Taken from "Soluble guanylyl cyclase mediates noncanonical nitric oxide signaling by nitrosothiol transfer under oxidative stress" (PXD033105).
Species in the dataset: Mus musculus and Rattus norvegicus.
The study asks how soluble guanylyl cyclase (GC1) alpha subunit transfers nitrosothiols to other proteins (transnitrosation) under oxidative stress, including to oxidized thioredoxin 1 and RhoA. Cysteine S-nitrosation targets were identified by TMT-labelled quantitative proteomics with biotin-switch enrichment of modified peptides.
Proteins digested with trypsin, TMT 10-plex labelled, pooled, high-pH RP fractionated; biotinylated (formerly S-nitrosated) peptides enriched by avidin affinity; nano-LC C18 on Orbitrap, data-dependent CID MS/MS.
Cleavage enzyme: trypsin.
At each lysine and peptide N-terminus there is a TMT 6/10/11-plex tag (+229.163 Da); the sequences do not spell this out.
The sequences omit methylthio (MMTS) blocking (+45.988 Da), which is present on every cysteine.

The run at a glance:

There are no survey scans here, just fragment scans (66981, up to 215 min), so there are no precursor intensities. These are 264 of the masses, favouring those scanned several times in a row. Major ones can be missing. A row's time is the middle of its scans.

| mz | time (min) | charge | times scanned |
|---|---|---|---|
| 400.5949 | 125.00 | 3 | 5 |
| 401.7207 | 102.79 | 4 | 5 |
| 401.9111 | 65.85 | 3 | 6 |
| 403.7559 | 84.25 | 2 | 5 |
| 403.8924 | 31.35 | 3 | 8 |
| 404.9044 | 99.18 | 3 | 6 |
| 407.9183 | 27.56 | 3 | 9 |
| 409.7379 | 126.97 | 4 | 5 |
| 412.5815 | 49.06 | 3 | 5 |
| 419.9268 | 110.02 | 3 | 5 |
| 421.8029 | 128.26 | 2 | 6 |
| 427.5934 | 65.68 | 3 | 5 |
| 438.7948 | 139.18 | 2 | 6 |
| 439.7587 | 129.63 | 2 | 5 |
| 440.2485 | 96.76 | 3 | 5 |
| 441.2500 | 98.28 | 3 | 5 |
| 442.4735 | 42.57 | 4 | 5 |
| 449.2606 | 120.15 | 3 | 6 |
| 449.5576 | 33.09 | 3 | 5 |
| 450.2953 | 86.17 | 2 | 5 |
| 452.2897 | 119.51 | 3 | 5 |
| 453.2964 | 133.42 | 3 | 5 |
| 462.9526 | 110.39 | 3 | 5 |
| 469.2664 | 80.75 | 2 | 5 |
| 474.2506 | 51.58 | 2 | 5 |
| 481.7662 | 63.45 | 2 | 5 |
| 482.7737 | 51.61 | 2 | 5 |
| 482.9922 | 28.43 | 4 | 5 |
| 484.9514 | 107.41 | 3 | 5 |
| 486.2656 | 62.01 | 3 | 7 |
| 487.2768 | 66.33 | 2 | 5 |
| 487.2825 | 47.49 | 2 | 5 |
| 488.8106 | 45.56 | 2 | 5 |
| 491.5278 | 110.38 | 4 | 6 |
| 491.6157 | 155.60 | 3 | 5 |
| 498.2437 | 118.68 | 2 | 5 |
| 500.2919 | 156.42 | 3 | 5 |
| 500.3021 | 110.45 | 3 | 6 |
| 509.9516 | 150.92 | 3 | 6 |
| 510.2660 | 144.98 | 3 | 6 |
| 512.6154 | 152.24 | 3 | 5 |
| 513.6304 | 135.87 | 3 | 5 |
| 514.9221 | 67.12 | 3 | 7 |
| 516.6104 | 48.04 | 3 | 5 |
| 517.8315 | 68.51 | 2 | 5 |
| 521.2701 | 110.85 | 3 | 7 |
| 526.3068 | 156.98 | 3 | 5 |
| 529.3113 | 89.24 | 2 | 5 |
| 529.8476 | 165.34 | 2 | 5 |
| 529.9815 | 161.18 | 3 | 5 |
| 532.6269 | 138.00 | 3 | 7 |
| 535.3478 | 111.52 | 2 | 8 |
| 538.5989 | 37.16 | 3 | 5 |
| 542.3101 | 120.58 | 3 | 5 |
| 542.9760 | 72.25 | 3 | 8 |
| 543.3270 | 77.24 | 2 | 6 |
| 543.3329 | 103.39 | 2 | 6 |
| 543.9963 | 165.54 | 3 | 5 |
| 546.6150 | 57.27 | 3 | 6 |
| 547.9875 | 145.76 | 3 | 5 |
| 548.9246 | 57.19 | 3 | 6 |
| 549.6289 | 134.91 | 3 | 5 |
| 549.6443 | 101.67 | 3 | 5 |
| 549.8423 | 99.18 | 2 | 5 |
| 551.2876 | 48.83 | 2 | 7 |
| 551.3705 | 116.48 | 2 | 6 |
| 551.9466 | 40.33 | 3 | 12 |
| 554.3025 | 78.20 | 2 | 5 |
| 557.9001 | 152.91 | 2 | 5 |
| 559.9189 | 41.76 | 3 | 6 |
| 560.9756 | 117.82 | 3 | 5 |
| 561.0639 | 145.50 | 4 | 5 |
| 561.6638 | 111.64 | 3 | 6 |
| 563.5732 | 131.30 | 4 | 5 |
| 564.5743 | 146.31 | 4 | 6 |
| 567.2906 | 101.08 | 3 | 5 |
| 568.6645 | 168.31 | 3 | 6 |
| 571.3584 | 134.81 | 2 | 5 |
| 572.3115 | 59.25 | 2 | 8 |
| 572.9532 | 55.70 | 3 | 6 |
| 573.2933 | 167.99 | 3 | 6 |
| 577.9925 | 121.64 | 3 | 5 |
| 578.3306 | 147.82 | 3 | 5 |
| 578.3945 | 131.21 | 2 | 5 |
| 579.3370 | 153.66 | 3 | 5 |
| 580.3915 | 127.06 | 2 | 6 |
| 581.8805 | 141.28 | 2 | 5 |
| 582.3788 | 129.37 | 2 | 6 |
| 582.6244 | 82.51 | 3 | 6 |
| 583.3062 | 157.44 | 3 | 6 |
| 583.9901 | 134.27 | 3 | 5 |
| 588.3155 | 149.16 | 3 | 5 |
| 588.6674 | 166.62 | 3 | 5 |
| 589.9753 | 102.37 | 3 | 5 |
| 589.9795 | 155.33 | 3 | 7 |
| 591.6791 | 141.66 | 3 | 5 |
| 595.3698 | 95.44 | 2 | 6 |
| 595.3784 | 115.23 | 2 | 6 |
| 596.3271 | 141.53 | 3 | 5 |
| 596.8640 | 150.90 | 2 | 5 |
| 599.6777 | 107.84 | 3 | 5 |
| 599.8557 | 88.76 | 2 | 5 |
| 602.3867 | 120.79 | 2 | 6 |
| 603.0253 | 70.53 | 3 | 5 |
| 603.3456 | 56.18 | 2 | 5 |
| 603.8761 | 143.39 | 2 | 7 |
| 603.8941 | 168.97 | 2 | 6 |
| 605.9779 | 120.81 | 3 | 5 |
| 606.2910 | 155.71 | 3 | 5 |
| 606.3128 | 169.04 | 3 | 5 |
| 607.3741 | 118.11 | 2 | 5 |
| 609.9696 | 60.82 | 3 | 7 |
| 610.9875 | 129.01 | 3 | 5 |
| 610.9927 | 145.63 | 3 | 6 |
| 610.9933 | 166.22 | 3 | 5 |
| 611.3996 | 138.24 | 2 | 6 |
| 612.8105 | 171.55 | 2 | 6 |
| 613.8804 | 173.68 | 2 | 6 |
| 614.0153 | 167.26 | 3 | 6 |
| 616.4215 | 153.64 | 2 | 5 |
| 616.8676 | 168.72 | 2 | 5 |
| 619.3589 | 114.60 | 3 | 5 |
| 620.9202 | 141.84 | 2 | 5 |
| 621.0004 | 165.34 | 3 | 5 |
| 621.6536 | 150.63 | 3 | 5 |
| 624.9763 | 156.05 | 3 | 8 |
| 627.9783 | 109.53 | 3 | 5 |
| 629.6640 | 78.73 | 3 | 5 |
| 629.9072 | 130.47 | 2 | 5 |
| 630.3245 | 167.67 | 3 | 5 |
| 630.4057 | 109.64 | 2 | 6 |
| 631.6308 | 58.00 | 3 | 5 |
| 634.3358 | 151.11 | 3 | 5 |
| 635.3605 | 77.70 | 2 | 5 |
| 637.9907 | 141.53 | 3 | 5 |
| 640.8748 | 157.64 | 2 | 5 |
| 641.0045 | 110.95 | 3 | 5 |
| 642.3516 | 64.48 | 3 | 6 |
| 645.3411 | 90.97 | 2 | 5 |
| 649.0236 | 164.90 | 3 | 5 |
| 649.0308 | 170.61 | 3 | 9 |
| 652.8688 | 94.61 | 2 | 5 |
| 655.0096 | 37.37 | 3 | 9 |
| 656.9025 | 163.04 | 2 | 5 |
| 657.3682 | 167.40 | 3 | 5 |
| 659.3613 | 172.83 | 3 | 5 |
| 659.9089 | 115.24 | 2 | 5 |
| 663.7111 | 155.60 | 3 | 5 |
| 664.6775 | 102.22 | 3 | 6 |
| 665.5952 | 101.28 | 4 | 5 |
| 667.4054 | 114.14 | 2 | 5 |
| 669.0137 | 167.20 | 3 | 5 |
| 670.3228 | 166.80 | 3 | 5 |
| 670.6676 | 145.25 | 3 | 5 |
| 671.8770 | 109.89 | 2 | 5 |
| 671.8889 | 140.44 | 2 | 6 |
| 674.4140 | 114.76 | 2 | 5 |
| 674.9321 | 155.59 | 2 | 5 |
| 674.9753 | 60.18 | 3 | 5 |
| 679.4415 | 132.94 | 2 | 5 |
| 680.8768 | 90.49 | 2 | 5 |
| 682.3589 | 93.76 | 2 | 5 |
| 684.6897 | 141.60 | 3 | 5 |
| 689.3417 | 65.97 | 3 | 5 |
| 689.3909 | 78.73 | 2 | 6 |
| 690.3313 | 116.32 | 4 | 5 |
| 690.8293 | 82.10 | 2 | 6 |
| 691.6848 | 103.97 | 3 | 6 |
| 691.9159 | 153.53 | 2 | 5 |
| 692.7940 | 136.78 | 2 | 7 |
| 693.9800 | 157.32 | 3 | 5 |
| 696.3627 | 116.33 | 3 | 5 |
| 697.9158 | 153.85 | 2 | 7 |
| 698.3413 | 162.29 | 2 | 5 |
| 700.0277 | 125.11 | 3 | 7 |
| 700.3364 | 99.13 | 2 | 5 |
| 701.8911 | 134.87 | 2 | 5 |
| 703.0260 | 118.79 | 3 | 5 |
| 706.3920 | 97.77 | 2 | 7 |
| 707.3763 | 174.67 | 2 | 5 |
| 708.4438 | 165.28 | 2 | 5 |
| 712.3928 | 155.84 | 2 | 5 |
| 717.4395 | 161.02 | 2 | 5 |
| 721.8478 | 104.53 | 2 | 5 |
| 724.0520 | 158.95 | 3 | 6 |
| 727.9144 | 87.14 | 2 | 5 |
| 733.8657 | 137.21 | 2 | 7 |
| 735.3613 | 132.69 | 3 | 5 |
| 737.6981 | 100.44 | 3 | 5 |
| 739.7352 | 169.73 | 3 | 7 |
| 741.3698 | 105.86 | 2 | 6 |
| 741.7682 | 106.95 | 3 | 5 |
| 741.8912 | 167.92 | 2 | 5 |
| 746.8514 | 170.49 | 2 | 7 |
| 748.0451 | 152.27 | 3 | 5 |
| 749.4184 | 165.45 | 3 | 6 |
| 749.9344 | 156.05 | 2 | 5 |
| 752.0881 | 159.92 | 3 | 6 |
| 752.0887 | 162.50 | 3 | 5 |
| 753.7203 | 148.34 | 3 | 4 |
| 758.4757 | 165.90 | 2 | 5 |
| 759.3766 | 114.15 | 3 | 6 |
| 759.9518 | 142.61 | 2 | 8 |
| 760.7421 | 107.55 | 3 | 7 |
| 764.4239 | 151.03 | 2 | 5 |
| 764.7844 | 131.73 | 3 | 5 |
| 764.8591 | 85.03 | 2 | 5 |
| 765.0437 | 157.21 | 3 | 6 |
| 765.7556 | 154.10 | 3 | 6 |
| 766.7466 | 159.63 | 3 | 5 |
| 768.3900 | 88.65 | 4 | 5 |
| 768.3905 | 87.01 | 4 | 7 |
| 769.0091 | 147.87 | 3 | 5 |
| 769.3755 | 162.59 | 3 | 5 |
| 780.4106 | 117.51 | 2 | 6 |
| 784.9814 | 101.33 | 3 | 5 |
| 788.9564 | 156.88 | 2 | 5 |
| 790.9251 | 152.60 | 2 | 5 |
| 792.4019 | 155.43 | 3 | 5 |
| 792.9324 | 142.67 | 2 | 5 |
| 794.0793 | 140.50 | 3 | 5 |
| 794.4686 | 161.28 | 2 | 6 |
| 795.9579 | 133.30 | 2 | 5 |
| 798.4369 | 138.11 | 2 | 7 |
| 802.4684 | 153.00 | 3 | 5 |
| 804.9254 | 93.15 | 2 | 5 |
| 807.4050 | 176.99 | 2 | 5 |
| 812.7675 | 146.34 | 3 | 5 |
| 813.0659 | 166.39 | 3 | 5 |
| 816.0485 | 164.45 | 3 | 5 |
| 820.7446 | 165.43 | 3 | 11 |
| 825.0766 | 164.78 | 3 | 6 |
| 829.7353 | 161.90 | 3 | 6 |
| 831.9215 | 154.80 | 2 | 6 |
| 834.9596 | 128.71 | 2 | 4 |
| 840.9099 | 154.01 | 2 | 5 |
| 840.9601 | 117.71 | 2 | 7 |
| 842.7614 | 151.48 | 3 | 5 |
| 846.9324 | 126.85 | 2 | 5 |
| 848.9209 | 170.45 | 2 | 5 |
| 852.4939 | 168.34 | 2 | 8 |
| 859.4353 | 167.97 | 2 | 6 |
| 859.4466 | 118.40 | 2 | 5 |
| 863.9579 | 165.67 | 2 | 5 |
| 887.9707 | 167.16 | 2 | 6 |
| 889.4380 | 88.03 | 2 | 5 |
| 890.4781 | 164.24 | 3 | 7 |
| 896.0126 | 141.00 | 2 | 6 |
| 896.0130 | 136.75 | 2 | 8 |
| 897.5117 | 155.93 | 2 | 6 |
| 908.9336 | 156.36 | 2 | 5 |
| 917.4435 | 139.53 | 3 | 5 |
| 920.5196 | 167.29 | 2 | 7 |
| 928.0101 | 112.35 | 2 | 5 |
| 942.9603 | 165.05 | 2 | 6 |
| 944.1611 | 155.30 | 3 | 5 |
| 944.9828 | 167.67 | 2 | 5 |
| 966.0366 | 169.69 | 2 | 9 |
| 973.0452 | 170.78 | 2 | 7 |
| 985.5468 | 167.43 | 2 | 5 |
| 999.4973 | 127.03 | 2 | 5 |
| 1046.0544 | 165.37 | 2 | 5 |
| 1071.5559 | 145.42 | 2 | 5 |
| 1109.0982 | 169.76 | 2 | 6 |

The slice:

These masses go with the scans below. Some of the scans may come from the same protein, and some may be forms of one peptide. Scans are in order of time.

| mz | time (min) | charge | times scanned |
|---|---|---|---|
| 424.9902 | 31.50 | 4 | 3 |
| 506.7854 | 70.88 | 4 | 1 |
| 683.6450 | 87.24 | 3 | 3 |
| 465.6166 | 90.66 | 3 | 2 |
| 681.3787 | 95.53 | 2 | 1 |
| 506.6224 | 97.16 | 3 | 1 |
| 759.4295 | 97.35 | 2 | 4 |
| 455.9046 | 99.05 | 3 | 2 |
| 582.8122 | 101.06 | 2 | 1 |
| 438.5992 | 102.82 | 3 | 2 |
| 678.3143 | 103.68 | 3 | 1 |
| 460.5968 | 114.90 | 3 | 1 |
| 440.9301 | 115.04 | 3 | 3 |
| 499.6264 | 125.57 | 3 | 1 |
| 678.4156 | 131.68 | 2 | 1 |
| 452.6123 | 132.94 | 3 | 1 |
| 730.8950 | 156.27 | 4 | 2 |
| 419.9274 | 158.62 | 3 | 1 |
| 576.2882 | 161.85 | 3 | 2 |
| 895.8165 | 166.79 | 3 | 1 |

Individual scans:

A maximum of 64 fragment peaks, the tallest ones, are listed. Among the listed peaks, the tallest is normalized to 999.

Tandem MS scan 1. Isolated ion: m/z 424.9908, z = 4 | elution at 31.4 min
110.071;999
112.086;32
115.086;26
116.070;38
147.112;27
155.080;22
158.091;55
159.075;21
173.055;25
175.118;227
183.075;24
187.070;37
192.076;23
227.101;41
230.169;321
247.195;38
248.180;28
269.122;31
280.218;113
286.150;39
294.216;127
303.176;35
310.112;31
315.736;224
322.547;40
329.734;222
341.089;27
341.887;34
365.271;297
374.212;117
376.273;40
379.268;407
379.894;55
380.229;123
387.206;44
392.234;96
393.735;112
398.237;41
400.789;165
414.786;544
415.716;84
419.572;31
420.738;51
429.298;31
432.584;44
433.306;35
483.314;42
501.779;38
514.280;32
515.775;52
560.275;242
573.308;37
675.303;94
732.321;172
Interpreted peaks: 175.118 (y1 +R), 303.176 (y2 +Q), 374.212 (y3 +A), 560.275 (y5 +GE), 675.303 (y6 +D), 732.321 (y7 +G), 294.216 (b1++ +K), 329.734 (b2++ +A), 379.268 (b3++ +V), 414.786 (b4++ +A), 483.314 (b5++ +H), 322.547 (b5+++), 379.894 (b7+++ +GD), 158.091 (y1-NH3), 286.150 (y2-NH3), 420.738 (precursor-NH3++++), 159.075 (internal-GE-CO), 173.055 (internal-GD), 187.070 (internal-GE), 310.112 (internal-HGD), 110.071 (imm H), 112.086 (imm R-NH3), 230.169 (intact tag)
Peptide call: KAVAHGDGEAQR
Certainty: 0.99
From: Fatty acid synthase (Fasn, P12785, Rattus norvegicus)

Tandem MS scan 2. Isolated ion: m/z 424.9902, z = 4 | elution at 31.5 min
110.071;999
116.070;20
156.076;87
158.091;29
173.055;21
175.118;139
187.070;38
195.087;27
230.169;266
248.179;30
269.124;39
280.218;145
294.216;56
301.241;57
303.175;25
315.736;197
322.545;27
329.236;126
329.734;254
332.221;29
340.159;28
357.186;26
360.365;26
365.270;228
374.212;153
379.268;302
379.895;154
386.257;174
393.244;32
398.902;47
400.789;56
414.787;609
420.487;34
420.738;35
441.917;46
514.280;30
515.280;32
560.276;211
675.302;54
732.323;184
Same precursor as scan 1 and at about the same time. Shared peaks include scan 1's b5+++, b7+++, y1, y2, y3, y5, y6 and y7.
Interpreted peaks: 175.118 (y1 +R), 303.175 (y2 +Q), 374.212 (y3 +A), 560.276 (y5 +GE), 675.302 (y6 +D), 732.323 (y7 +G), 294.216 (b1++ +K), 329.734 (b2++ +A), 379.268 (b3++ +V), 414.787 (b4++ +A), 322.545 (b5+++ +H), 379.895 (b7+++ +GD), 398.902 (b8+++ +G), 441.917 (b9+++ +E), 158.091 (y1-NH3), 357.186 (y3-NH3), 420.487 (precursor-H2O++++), 420.738 (precursor-NH3++++), 173.055 (internal-GD), 187.070 (internal-GE), 195.087 (internal-HG), 110.071 (imm H), 230.169 (intact tag)
Peptide call: KAVAHGDGEAQR
Certainty: 0.99
From: Fatty acid synthase (Fasn, P12785, Rattus norvegicus)

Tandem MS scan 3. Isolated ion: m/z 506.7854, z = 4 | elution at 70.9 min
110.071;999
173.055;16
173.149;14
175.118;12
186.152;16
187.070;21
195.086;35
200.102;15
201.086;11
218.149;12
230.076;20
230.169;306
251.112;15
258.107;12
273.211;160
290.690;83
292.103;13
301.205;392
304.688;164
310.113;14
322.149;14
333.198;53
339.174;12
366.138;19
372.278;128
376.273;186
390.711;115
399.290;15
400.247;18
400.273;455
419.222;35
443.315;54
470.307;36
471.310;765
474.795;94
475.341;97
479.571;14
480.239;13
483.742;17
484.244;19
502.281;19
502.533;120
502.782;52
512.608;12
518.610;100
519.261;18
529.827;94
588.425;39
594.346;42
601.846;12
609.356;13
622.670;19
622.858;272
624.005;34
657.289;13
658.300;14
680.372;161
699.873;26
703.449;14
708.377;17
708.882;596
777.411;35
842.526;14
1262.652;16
Interpreted peaks: 376.273 (y1 +K), 475.341 (y2 +V), 588.425 (y3 +L), 703.449 (y4 +D), 529.827 (y7++ +AQR), 594.346 (y8++ +E), 622.858 (y9++ +G), 680.372 (y10++ +D), 708.882 (y11++ +G), 777.411 (y12++ +H), 518.610 (y12+++), 301.205 (b1 +A), 400.273 (b2 +V), 471.310 (b3 +A), 304.688 (b4++ +H), 333.198 (b5++ +G), 390.711 (b6++ +D), 419.222 (b7++ +G), 483.742 (b8++ +E), 519.261 (b9++ +A), 479.571 (b12+++ +QRD), 842.526 (y5-NH3), 699.873 (y11-H2O++), 273.211 (a1), 372.278 (a2), 443.315 (a3), 502.281 (precursor-H2O++++), 502.533 (precursor-NH3++++), 173.055 (internal-GD), 187.070 (internal-GE), 195.086 (internal-HG), 200.102 (internal-AQ), 201.086 (internal-EA), 230.076 (internal-GDG), 258.107 (internal-GEA), 310.113 (internal-HGD), 110.071 (imm H), 230.169 (intact tag), 484.244 (b8++ isotope), 502.782 (precursor-NH3++++ isotope)
Peptide call: AVAHGDGEAQRDLVK
Certainty: 0.99
From: Fatty acid synthase (Fasn, P12785, Rattus norvegicus)

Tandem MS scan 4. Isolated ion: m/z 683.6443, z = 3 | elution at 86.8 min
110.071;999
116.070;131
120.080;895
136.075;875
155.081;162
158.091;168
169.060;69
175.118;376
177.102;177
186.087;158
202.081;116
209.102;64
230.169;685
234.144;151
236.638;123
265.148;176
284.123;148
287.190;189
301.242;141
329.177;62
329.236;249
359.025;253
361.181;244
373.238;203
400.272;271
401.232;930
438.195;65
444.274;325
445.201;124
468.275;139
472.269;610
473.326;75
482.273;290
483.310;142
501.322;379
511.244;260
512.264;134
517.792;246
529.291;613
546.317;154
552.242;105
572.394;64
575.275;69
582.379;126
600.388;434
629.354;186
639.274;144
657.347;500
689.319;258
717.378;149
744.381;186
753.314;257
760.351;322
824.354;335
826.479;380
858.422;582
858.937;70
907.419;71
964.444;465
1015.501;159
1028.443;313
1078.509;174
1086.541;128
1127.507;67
Interpreted peaks: 175.118 (y1 +R), 552.242 (y4 +TM(+15.99)E), 639.274 (y5 +S), 753.314 (y6 +N), 824.354 (y7 +A), 1028.443 (y9 +GF), 287.190 (b1 +G), 401.232 (b2 +N), 472.269 (b3 +A), 529.291 (b4 +G), 657.347 (b5 +Q), 744.381 (b6 +S), 858.422 (b7 +N), 1078.509 (b9 +YG), 158.091 (y1-NH3), 575.275 (y5-CH4SO), 689.319 (y6-CH4SO), 760.351 (y7-CH4SO), 907.419 (y8-CH4SO), 964.444 (y9-CH4SO), 1127.507 (y10-CH4SO), 512.264 (b4-NH3), 373.238 (a2), 444.274 (a3), 629.354 (a5), 186.087 (internal-NA), 202.081 (internal-SN), 120.080 (imm F), 136.075 (imm Y), 230.169 (intact tag)
Peptide call: GNAGQSNYGFANSTM(+15.99)ER
Certainty: 0.99
From: Fatty acid synthase (Fasn, P12785, Rattus norvegicus)

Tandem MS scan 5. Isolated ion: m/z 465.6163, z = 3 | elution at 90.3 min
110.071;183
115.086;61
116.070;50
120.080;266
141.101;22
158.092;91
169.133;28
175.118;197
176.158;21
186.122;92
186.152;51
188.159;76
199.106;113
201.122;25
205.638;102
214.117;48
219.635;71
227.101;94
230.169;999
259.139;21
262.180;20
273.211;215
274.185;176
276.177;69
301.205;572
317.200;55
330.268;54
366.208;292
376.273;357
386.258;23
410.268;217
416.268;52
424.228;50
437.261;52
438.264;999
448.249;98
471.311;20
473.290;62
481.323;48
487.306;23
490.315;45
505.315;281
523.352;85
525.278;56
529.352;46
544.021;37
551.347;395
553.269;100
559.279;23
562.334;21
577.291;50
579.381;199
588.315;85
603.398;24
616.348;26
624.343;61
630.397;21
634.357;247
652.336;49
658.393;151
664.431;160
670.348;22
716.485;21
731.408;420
Interpreted peaks: 376.273 (y1 +K), 505.315 (y2 +E), 634.357 (y3 +E), 731.408 (y4 +P), 366.208 (y4++), 301.205 (b1 +A), 438.264 (b2 +H), 219.635 (b2++), 551.347 (b3 +I), 276.177 (b3++), 664.431 (b4 +L), 487.306 (y2-H2O), 616.348 (y3-H2O), 273.211 (a1), 410.268 (a2), 523.352 (a3), 199.106 (internal-PE-CO), 227.101 (internal-PE), 110.071 (imm H), 230.169 (intact tag)
Peptide call: AHILPEEK
Certainty: 0.99
From: DNA-directed RNA polymerase I subunit RPA1 (Polr1a, O54889, Rattus norvegicus)

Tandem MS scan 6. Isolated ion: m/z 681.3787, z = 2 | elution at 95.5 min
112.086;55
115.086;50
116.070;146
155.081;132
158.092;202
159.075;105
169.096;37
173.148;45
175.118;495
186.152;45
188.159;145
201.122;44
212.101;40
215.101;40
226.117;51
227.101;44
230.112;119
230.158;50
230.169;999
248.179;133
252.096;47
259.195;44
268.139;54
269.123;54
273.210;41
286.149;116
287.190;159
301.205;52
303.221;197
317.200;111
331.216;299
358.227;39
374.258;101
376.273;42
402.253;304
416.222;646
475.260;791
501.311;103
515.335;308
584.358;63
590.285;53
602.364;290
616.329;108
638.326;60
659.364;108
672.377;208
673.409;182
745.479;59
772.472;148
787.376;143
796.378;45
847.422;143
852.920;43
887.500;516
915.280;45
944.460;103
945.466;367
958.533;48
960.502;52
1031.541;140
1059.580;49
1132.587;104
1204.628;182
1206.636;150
Interpreted peaks: 175.118 (y1 +R), 475.260 (y4 +ATQ), 590.285 (y5 +D), 847.422 (y8 +SAV), 960.502 (y9 +L), 1031.541 (y10 +A), 331.216 (b1 +T), 402.253 (b2 +A), 515.335 (b3 +L), 602.364 (b4 +S), 673.409 (b5 +A), 772.472 (b6 +V), 887.500 (b7 +D), 958.533 (b8 +A), 1059.580 (b9 +T), 158.092 (y1-NH3), 286.149 (y2-NH3), 584.358 (b4-H2O), 303.221 (a1), 374.258 (a2), 672.377 (precursor-H2O++), 159.075 (internal-SA), 201.122 (internal-LS), 212.101 (internal-TQ-H2O), 215.101 (internal-VD), 230.112 (internal-TQ), 112.086 (imm R-NH3), 230.169 (intact tag)
Peptide call: TALSAVDATQR
Certainty: 0.99
From: DNA-directed RNA polymerase I subunit RPA1 (Polr1a, O54889, Rattus norvegicus)

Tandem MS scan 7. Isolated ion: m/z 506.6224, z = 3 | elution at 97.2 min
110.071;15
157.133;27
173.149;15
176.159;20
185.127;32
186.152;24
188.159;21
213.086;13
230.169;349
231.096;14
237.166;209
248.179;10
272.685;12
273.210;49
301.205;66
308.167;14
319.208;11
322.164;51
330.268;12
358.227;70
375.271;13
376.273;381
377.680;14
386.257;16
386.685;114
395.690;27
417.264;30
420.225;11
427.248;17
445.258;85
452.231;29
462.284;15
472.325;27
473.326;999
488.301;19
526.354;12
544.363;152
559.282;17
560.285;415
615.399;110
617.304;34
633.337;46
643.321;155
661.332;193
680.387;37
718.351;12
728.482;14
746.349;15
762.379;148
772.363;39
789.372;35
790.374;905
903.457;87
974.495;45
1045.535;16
Interpreted peaks: 376.273 (y1 +K), 473.326 (y2 +P), 237.166 (y2++), 544.363 (y3 +A), 272.685 (y3++), 615.399 (y4 +A), 728.482 (y5 +L), 301.205 (b1 +A), 358.227 (b2 +G), 445.258 (b3 +S), 560.285 (b4 +D), 661.332 (b5 +T), 790.374 (b6 +E), 903.457 (b7 +L), 974.495 (b8 +A), 1045.535 (b9 +A), 526.354 (y3-H2O), 427.248 (b3-H2O), 643.321 (b5-H2O), 772.363 (b6-H2O), 273.210 (a1), 417.264 (a3), 633.337 (a5), 762.379 (a6), 157.133 (internal-LA-CO), 185.127 (internal-LA), 213.086 (internal-TE-H2O), 231.096 (internal-TE), 230.169 (intact tag)
Peptide call: AGSDTELAAPK
Certainty: 0.99
From: Fatty acid synthase (Fasn, P12785, Rattus norvegicus)

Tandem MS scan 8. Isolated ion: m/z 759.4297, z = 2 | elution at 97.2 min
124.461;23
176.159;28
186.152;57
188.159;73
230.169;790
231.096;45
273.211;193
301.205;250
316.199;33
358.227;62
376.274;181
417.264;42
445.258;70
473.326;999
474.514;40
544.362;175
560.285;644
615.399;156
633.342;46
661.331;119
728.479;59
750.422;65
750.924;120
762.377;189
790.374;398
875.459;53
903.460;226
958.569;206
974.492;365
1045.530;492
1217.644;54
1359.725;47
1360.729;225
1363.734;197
The same neutral mass as scan 7, at another charge and at about the same time. The peaks in common include scan 7's b7, b8, b9, y1, y2, y3, y4 and y5.
Interpreted peaks: 376.274 (y1 +K), 473.326 (y2 +P), 544.362 (y3 +A), 615.399 (y4 +A), 728.479 (y5 +L), 958.569 (y7 +TE), 1217.644 (y10 +GSD), 301.205 (b1 +A), 358.227 (b2 +G), 445.258 (b3 +S), 560.285 (b4 +D), 661.331 (b5 +T), 790.374 (b6 +E), 903.460 (b7 +L), 974.492 (b8 +A), 1045.530 (b9 +A), 273.211 (a1), 417.264 (a3), 762.377 (a6), 875.459 (a7), 750.422 (precursor-H2O++), 231.096 (internal-TE), 230.169 (intact tag)
Peptide call: AGSDTELAAPK
Certainty: 0.99
From: Fatty acid synthase (Fasn, P12785, Rattus norvegicus)

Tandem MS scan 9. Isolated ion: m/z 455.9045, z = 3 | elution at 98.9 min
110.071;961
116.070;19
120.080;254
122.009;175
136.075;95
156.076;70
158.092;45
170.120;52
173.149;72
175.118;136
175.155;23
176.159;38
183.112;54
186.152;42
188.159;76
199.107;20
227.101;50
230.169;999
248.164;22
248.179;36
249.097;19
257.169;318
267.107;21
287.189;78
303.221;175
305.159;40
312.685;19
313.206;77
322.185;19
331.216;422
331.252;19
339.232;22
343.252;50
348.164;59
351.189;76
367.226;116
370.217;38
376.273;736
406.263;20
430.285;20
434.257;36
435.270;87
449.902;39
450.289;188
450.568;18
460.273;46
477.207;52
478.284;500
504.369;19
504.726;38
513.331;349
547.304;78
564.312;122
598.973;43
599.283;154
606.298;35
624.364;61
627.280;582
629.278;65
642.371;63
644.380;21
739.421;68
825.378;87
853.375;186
Interpreted peaks: 376.273 (y1 +K), 513.331 (y2 +H), 257.169 (y2++), 642.371 (y3 +E), 739.421 (y4 +P), 370.217 (y4++), 331.216 (b1 +T), 478.284 (b2 +F), 627.280 (b3 +C), 853.375 (b5 +PE), 624.364 (y3-H2O), 312.685 (y3-H2O++), 460.273 (b2-H2O), 303.221 (a1), 450.289 (a2), 599.283 (a3), 825.378 (a5), 449.902 (precursor-H2O+++), 199.107 (internal-PE-CO), 227.101 (internal-PE), 249.097 (internal-EH-H2O), 267.107 (internal-EH), 110.071 (imm H), 120.080 (imm F), 230.169 (intact tag)
Peptide call: TFCPEHK
Certainty: 0.99
From: Fatty acid synthase (Fasn, P12785, Rattus norvegicus)

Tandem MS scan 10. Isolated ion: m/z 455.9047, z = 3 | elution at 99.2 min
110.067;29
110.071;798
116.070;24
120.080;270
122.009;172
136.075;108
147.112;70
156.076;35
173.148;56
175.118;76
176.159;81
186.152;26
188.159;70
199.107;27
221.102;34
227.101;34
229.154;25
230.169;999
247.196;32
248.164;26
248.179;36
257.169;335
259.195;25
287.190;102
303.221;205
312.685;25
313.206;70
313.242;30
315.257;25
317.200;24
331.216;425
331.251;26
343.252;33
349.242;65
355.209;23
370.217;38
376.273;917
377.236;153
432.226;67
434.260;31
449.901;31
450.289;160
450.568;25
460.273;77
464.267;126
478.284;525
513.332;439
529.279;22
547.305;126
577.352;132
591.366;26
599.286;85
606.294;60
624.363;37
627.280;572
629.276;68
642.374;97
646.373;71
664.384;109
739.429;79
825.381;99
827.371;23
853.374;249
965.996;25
Same precursor as scan 9 and at about the same time. Shared peaks include that scan's b3, b5, y1, y2, y2++, y3, y4 and y4++.
Interpreted peaks: 376.273 (y1 +K), 513.332 (y2 +H), 257.169 (y2++), 642.374 (y3 +E), 739.429 (y4 +P), 370.217 (y4++), 331.216 (b1 +T), 478.284 (b2 +F), 627.280 (b3 +C), 853.374 (b5 +PE), 624.363 (y3-H2O), 312.685 (y3-H2O++), 460.273 (b2-H2O), 303.221 (a1), 450.289 (a2), 599.286 (a3), 825.381 (a5), 449.901 (precursor-H2O+++), 199.107 (internal-PE-CO), 227.101 (internal-PE), 110.071 (imm H), 120.080 (imm F), 230.169 (intact tag)
Peptide call: TFCPEHK
Certainty: 0.99
From: Fatty acid synthase (Fasn, P12785, Rattus norvegicus)

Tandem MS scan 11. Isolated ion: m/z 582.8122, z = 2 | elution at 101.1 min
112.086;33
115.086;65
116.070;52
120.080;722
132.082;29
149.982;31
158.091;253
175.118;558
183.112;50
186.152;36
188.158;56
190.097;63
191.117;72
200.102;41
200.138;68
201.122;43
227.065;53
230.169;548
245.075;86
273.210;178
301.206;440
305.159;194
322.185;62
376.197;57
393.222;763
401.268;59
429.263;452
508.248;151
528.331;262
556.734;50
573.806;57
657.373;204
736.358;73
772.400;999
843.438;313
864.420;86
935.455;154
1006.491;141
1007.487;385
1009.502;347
Interpreted peaks: 175.118 (y1 +R), 322.185 (y2 +F), 393.222 (y3 +A), 508.248 (y4 +D), 736.358 (y6 +VE), 864.420 (y7 +Q), 301.206 (b1 +A), 429.263 (b2 +Q), 528.331 (b3 +V), 657.373 (b4 +E), 772.400 (b5 +D), 843.438 (b6 +A), 158.091 (y1-NH3), 305.159 (y2-NH3), 376.197 (y3-NH3), 273.210 (a1), 401.268 (a2), 573.806 (precursor-H2O++), 227.065 (internal-ED-H2O), 245.075 (internal-ED), 112.086 (imm R-NH3), 120.080 (imm F), 230.169 (intact tag)
Peptide call: AQVEDAFR
Certainty: 0.99
From: Fatty acid synthase (Fasn, P12785, Rattus norvegicus)

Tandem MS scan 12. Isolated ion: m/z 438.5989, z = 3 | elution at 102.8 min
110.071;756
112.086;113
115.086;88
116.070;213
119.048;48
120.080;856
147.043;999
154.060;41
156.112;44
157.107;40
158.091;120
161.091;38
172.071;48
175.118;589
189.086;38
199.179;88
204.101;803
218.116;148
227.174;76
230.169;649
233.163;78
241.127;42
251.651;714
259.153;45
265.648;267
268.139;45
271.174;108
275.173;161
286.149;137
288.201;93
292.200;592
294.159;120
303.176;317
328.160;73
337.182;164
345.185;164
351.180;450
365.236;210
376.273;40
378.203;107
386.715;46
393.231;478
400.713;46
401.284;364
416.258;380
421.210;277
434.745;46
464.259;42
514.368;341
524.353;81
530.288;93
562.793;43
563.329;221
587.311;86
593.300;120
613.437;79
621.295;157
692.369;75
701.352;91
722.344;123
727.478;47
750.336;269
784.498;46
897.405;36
Interpreted peaks: 175.118 (y1 +R), 288.201 (y2 +L), 401.284 (y3 +L), 514.368 (y4 +I), 613.437 (y5 +V), 727.478 (y6 +N), 784.498 (y7 +G), 393.231 (b1 +Y), 530.288 (b2 +H), 265.648 (b2++), 587.311 (b3 +G), 294.159 (b3++), 701.352 (b4 +N), 351.180 (b4++), 400.713 (b5++ +V), 157.107 (y1-H2O), 158.091 (y1-NH3), 271.174 (y2-NH3), 365.236 (a1), 110.071 (imm H), 112.086 (imm R-NH3), 230.169 (intact tag)
Peptide call: YHGNVILLR
Certainty: 0.99
From: Fatty acid synthase (Fasn, P12785, Rattus norvegicus)

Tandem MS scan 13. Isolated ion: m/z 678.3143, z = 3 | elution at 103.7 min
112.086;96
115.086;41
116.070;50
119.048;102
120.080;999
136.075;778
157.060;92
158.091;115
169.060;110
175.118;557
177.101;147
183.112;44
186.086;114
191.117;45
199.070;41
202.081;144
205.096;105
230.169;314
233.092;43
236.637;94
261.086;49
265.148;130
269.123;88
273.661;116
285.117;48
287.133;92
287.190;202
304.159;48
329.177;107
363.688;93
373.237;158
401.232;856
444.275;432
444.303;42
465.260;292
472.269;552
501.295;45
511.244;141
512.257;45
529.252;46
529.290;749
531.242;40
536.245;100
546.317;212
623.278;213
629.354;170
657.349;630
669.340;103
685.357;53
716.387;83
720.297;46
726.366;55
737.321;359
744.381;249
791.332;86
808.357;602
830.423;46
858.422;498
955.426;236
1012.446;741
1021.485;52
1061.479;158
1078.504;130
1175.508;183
Relative to scan 4, the neutral mass is about 15.99 Da lighter. The peaks in common include scan 4's b2, b3, b4, b5, b6, b7, b9 and y1. Moved by the same mass: scan 4's y4 to 536.245, y5 to 623.278, y6 to 737.321, y7 to 808.357, y9 to 1012.446.
Interpreted peaks: 175.118 (y1 +R), 304.159 (y2 +E), 536.245 (y4 +TM), 623.278 (y5 +S), 737.321 (y6 +N), 808.357 (y7 +A), 955.426 (y8 +F), 1012.446 (y9 +G), 1175.508 (y10 +Y), 287.190 (b1 +G), 401.232 (b2 +N), 472.269 (b3 +A), 529.290 (b4 +G), 657.349 (b5 +Q), 744.381 (b6 +S), 858.422 (b7 +N), 1021.485 (b8 +Y), 1078.504 (b9 +G), 158.091 (y1-NH3), 287.133 (y2-NH3), 720.297 (y6-NH3), 791.332 (y7-NH3), 726.366 (b6-H2O), 1061.479 (b9-NH3), 373.237 (a2), 444.275 (a3), 501.295 (a4), 629.354 (a5), 716.387 (a6), 830.423 (a7), 177.101 (internal-GF-CO), 186.086 (internal-NA), 202.081 (internal-SN), 205.096 (internal-GF), 233.092 (internal-TM), 261.086 (internal-ME), 112.086 (imm R-NH3), 120.080 (imm F), 136.075 (imm Y), 230.169 (intact tag)
Peptide call: GNAGQSNYGFANSTMER
Certainty: 0.99
From: Fatty acid synthase (Fasn, P12785, Rattus norvegicus)

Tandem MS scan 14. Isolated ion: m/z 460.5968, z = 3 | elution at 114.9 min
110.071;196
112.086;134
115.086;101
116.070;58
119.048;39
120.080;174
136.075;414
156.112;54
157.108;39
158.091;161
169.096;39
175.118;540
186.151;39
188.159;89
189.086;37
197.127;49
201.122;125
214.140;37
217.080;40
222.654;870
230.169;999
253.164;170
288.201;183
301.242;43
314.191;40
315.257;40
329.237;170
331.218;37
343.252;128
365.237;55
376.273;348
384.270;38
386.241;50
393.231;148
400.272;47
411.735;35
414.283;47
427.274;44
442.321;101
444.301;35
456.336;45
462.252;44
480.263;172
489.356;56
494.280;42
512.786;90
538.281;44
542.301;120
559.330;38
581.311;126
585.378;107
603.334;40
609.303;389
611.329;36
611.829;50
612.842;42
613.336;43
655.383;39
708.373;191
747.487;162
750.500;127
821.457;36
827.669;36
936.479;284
Interpreted peaks: 175.118 (y1 +R), 331.218 (y2 +R), 444.301 (y3 +L), 222.654 (y3++), 559.330 (y4 +D), 386.241 (y6++ +VL), 494.280 (y8++ +SE), 393.231 (b1 +Y), 480.263 (b2 +S), 609.303 (b3 +E), 708.373 (b4 +V), 821.457 (b5 +L), 936.479 (b6 +D), 603.334 (b8++ +LR), 157.108 (y1-H2O), 158.091 (y1-NH3), 314.191 (y2-NH3), 427.274 (y3-NH3), 214.140 (y3-NH3++), 542.301 (y4-NH3), 655.383 (y5-NH3), 462.252 (b2-H2O), 365.237 (a1), 581.311 (a3), 189.086 (internal-SE-CO), 217.080 (internal-SE), 112.086 (imm R-NH3), 136.075 (imm Y), 230.169 (intact tag)
Peptide call: YSEVLDLRR
Certainty: 0.99
From: DNA-directed RNA polymerase I subunit RPA1 (Polr1a, O54889, Rattus norvegicus)

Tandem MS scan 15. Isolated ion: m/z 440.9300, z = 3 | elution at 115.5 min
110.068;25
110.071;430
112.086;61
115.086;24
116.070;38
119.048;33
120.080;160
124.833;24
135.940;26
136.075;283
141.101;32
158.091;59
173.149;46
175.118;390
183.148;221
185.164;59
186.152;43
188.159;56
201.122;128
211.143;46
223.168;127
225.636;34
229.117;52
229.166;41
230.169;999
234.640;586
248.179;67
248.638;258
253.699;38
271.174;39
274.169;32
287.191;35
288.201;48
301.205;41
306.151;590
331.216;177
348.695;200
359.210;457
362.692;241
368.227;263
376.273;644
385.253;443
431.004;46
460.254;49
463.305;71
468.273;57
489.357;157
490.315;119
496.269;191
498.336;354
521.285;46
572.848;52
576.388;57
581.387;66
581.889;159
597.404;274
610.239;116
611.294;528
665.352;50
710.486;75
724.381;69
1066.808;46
Interpreted peaks: 175.118 (y1 +R), 288.201 (y2 +I), 385.253 (y3 +P), 498.336 (y4 +L), 597.404 (y5 +V), 710.486 (y6 +L), 359.210 (b1 +E), 496.269 (b2 +H), 248.638 (b2++), 611.294 (b3 +D), 306.151 (b3++), 724.381 (b4 +L), 362.692 (b4++), 158.091 (y1-NH3), 271.174 (y2-NH3), 368.227 (y3-NH3), 331.216 (a1), 468.273 (a2), 183.148 (internal-LP-CO), 201.122 (internal-DL-CO), 211.143 (internal-LP), 229.117 (internal-DL), 110.071 (imm H), 112.086 (imm R-NH3), 230.169 (intact tag)
Peptide call: EHDLVLPIR
Certainty: 0.99
From: Fatty acid synthase (Fasn, P12785, Rattus norvegicus)

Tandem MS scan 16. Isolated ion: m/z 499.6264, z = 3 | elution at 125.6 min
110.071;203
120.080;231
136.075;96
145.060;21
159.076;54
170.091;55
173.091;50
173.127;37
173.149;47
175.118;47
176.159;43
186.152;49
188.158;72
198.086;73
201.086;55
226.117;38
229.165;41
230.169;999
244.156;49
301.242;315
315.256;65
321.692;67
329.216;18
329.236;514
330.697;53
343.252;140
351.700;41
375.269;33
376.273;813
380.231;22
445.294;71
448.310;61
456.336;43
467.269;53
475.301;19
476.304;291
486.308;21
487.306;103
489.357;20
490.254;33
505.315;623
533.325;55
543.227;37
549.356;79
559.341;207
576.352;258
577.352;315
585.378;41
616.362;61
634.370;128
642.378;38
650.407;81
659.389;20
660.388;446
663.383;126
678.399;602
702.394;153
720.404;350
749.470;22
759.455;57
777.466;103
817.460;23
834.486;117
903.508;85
Interpreted peaks: 376.273 (y1 +K), 505.315 (y2 +E), 576.352 (y3 +A), 663.383 (y4 +S), 720.404 (y5 +G), 329.236 (b1 +V), 476.304 (b2 +F), 577.352 (b3 +T), 678.399 (b4 +T), 777.466 (b5 +V), 834.486 (b6 +G), 487.306 (y2-H2O), 244.156 (y2-H2O++), 702.394 (y5-H2O), 351.700 (y5-H2O++), 559.341 (b3-H2O), 660.388 (b4-H2O), 759.455 (b5-H2O), 903.508 (b7-H2O), 301.242 (a1), 448.310 (a2), 549.356 (a3), 650.407 (a4), 749.470 (a5), 145.060 (internal-GS), 159.076 (internal-SA), 173.091 (internal-AE-CO), 201.086 (internal-AE), 120.080 (imm F), 230.169 (intact tag)
Peptide call: VFTTVGSAEK
Certainty: 0.99
From: Fatty acid synthase (Fasn, P12785, Rattus norvegicus)

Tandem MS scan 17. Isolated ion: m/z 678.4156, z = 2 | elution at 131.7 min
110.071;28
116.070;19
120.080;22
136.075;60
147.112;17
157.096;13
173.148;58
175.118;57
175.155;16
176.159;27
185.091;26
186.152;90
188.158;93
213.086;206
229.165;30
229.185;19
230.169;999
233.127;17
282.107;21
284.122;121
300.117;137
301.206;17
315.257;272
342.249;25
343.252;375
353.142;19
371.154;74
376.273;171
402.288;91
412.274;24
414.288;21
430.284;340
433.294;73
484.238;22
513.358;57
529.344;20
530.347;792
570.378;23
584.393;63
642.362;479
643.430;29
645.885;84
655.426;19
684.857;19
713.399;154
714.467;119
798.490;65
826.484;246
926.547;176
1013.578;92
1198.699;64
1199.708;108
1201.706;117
Interpreted peaks: 376.273 (y1 +K), 433.294 (y2 +G), 530.347 (y3 +P), 643.430 (y4 +I), 714.467 (y5 +A), 926.547 (y7 +PD), 1013.578 (y8 +S), 343.252 (b1 +L), 430.284 (b2 +S), 642.362 (b4 +PD), 713.399 (b5 +A), 826.484 (b6 +I), 412.274 (b2-H2O), 315.257 (a1), 402.288 (a2), 798.490 (a6), 157.096 (internal-SP-CO), 185.091 (internal-SP), 213.086 (internal-PD), 282.107 (internal-SPD-H2O), 284.122 (internal-PDA), 300.117 (internal-SPD), 371.154 (internal-SPDA), 230.169 (intact tag)
Peptide call: LSPDAIPGK
Certainty: 0.99
From: Fatty acid synthase (Fasn, P12785, Rattus norvegicus)

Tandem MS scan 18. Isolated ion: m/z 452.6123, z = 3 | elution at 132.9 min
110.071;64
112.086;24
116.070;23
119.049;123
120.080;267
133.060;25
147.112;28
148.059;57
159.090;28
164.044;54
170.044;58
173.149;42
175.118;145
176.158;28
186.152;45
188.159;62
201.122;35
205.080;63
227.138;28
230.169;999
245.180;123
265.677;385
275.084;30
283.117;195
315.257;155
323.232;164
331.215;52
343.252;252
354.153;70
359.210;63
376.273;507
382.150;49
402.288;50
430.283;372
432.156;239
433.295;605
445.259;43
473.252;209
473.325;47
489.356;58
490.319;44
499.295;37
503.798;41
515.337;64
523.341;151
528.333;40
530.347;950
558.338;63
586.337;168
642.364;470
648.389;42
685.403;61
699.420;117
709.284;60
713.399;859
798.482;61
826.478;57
Same neutral mass as scan 17, at another charge. The peaks in common include scan 17's b1, b2, b4, b5, b6, y1, y2 and y3.
Interpreted peaks: 376.273 (y1 +K), 433.295 (y2 +G), 530.347 (y3 +P), 265.677 (y3++), 343.252 (b1 +L), 430.283 (b2 +S), 642.364 (b4 +PD), 713.399 (b5 +A), 826.478 (b6 +I), 315.257 (a1), 402.288 (a2), 685.403 (a5), 798.482 (a6), 230.169 (intact tag)
Peptide call: LSPDAIPGK
Certainty: 0.99
From: Fatty acid synthase (Fasn, P12785, Rattus norvegicus)

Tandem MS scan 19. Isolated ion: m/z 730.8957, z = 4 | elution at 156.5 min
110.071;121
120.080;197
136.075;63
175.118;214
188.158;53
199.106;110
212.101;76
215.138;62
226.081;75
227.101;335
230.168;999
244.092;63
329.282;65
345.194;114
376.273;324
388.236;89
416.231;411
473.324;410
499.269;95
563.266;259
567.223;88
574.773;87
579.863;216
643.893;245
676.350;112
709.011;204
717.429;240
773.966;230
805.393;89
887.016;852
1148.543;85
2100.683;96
Interpreted peaks: 376.273 (y1 +K), 473.324 (y2 +P), 579.863 (y6++), 643.893 (y7++ +Q), 717.429 (y8++ +F), 773.966 (y9++ +L), 887.016 (y11++ +PE), 345.194 (b1 +D), 416.231 (b2 +A), 563.266 (b3 +M(+15.99)), 676.350 (b4 +L), 805.393 (b5 +E), 1148.543 (b8 +NQT), 499.269 (b3-CH4SO), 388.236 (a2), 199.106 (internal-TP), 226.081 (internal-EN-H2O), 227.101 (internal-PE), 244.092 (internal-EN), 120.080 (imm F), 230.168 (intact tag)
Peptide call: DAM(+15.99)LENQTPELFQDVNKPK
Certainty: 0.99
From: Fatty acid synthase (Fasn, P12785, Rattus norvegicus)

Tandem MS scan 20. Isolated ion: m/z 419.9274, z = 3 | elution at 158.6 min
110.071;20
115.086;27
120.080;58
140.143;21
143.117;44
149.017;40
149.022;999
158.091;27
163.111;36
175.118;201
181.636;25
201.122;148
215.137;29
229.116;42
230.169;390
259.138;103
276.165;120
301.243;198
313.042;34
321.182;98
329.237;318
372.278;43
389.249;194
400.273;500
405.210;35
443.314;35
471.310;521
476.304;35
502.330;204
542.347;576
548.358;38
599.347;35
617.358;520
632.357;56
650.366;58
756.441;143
Interpreted peaks: 175.118 (y1 +R), 276.165 (y2 +T), 389.249 (y3 +I), 502.330 (y4 +L), 617.358 (y5 +D), 329.237 (b1 +V), 400.273 (b2 +A), 471.310 (b3 +A), 542.347 (b4 +A), 756.441 (b6 +VD), 158.091 (y1-NH3), 259.138 (y2-NH3), 599.347 (y5-H2O), 301.243 (a1), 372.278 (a2), 443.314 (a3), 201.122 (internal-DL-CO), 215.137 (internal-IT), 229.116 (internal-DL), 230.169 (intact tag)
Peptide call: VAAAVDLITR
Certainty: 0.99
From: Fatty acid synthase (Fasn, P12785, Rattus norvegicus)

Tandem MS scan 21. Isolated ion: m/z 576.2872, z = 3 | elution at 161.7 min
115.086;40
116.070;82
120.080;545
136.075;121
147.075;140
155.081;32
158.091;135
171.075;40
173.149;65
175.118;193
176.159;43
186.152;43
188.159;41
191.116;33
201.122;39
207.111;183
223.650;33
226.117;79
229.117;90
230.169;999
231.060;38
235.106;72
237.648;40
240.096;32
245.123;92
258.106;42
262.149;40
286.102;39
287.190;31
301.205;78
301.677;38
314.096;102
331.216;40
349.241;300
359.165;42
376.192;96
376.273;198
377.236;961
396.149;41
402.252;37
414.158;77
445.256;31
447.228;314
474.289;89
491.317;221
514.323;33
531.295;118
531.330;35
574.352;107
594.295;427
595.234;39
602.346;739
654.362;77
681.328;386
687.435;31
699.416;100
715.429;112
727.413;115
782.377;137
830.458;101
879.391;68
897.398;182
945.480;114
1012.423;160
Interpreted peaks: 175.118 (y1 +R), 262.149 (y2 +S), 376.192 (y3 +N), 447.228 (y4 +A), 594.295 (y5 +F), 681.328 (y6 +S), 782.377 (y7 +T), 897.398 (y8 +D), 1012.423 (y9 +D), 377.236 (b1 +F), 474.289 (b2 +P), 602.346 (b3 +Q), 715.429 (b4 +L), 830.458 (b5 +D), 945.480 (b6 +D), 158.091 (y1-NH3), 245.123 (y2-NH3), 359.165 (y3-NH3), 879.391 (y8-H2O), 349.241 (a1), 574.352 (a3), 687.435 (a4), 201.122 (internal-LD-CO), 207.111 (internal-SF-CO), 226.117 (internal-PQ), 229.117 (internal-LD), 231.060 (internal-DD), 235.106 (internal-SF), 120.080 (imm F), 230.169 (intact tag)
Peptide call: FPQLDDTSFANSR
Certainty: 0.99
From: Fatty acid synthase (Fasn, P12785, Rattus norvegicus)

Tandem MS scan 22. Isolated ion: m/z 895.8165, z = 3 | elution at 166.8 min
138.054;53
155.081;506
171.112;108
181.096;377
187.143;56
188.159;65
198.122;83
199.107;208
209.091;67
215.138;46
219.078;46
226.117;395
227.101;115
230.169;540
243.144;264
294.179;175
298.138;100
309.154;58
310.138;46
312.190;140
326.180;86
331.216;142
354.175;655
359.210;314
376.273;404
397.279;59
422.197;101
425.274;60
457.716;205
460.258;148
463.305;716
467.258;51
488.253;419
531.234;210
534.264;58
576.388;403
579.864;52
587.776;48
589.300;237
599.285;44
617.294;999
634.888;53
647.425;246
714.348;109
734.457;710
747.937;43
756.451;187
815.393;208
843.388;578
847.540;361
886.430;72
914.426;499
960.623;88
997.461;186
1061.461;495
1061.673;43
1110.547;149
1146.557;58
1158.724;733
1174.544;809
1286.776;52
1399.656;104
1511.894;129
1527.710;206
Interpreted peaks: 376.273 (y1 +K), 463.305 (y2 +S), 576.388 (y3 +I), 647.425 (y4 +A), 734.457 (y5 +S), 847.540 (y6 +I), 960.623 (y7 +L), 1061.673 (y8 +T), 1158.724 (y9 +P), 579.864 (y9++), 1286.776 (y10 +Q), 1511.894 (y13 +PGA), 756.451 (y13++), 359.210 (b1 +E), 488.253 (b2 +E), 617.294 (b3 +E), 714.348 (b4 +P), 843.388 (b5 +E), 914.426 (b6 +A), 1061.461 (b7 +M(+15.99)), 1174.544 (b8 +L), 1399.656 (b11 +PGA), 1527.710 (b12 +Q), 634.888 (y10-H2O++), 747.937 (y13-NH3++), 599.285 (b3-H2O), 997.461 (b7-CH4SO), 1110.547 (b8-CH4SO), 331.216 (a1), 460.258 (a2), 589.300 (a3), 815.393 (a5), 886.430 (a6), 155.081 (internal-PG), 171.112 (internal-PT-CO), 181.096 (internal-PT-H2O), 187.143 (internal-TL-CO), 198.122 (internal-QP-CO), 199.107 (internal-PT), 209.091 (internal-EP-H2O), 215.138 (internal-TL), 219.078 (internal-AM(+15.99)), 226.117 (internal-QP), 227.101 (internal-EP), 294.179 (internal-PTL-H2O), 298.138 (internal-PEA), 312.190 (internal-PTL), 354.175 (internal-PGAQ), 425.274 (internal-PTLI), 230.169 (intact tag)
Peptide call: EEEPEAM(+15.99)LPGAQPTLISAISK
Certainty: 0.99
From: Fatty acid synthase (Fasn, P12785, Rattus norvegicus)

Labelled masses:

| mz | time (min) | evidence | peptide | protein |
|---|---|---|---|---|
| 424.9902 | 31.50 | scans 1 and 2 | KAVAHGDGEAQR | Fasn |
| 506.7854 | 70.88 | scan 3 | AVAHGDGEAQRDLVK | Fasn |
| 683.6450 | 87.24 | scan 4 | GNAGQSNYGFANSTM(+15.99)ER | Fasn |
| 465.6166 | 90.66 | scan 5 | AHILPEEK | Polr1a |
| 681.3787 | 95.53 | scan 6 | TALSAVDATQR | Polr1a |
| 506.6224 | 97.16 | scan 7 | AGSDTELAAPK | Fasn |
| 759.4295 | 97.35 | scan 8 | AGSDTELAAPK | Fasn |
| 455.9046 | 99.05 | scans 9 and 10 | TFCPEHK | Fasn |
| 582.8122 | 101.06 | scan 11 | AQVEDAFR | Fasn |
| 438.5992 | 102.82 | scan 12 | YHGNVILLR | Fasn |
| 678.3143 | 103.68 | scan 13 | GNAGQSNYGFANSTMER | Fasn |
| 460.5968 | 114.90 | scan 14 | YSEVLDLRR | Polr1a |
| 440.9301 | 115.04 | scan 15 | EHDLVLPIR | Fasn |
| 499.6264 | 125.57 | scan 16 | VFTTVGSAEK | Fasn |
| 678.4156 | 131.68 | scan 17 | LSPDAIPGK | Fasn |
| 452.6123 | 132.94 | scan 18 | LSPDAIPGK | Fasn |
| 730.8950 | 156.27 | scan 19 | DAM(+15.99)LENQTPELFQDVNKPK | Fasn |
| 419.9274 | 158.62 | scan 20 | VAAAVDLITR | Fasn |
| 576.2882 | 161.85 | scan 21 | FPQLDDTSFANSR | Fasn |
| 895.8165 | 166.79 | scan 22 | EEEPEAM(+15.99)LPGAQPTLISAISK | Fasn |

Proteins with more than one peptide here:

- Scans 1, 2, 3, 4, 7, 8, 9, 10, 11, 12, 13, 15, 16, 17, 18, 19, 20, 21 and 22: 14 peptides of Fatty acid synthase (Fasn, P12785, Rattus norvegicus). These scans cover residues 1577-1585, 1689-1698, 1706-1718, 1828-1835, 1852-1879, 1971-1989, 2021-2037, 2109-2124, 2164-2172, 2189-2199, 2391-2400 and 2433-2441 of its 2505 residues.
- Scans 5, 6 and 14: 3 peptides of DNA-directed RNA polymerase I subunit RPA1 (Polr1a, O54889, Rattus norvegicus). These scans cover residues 512-522, 573-580 and 1587-1595 of its 1716 residues.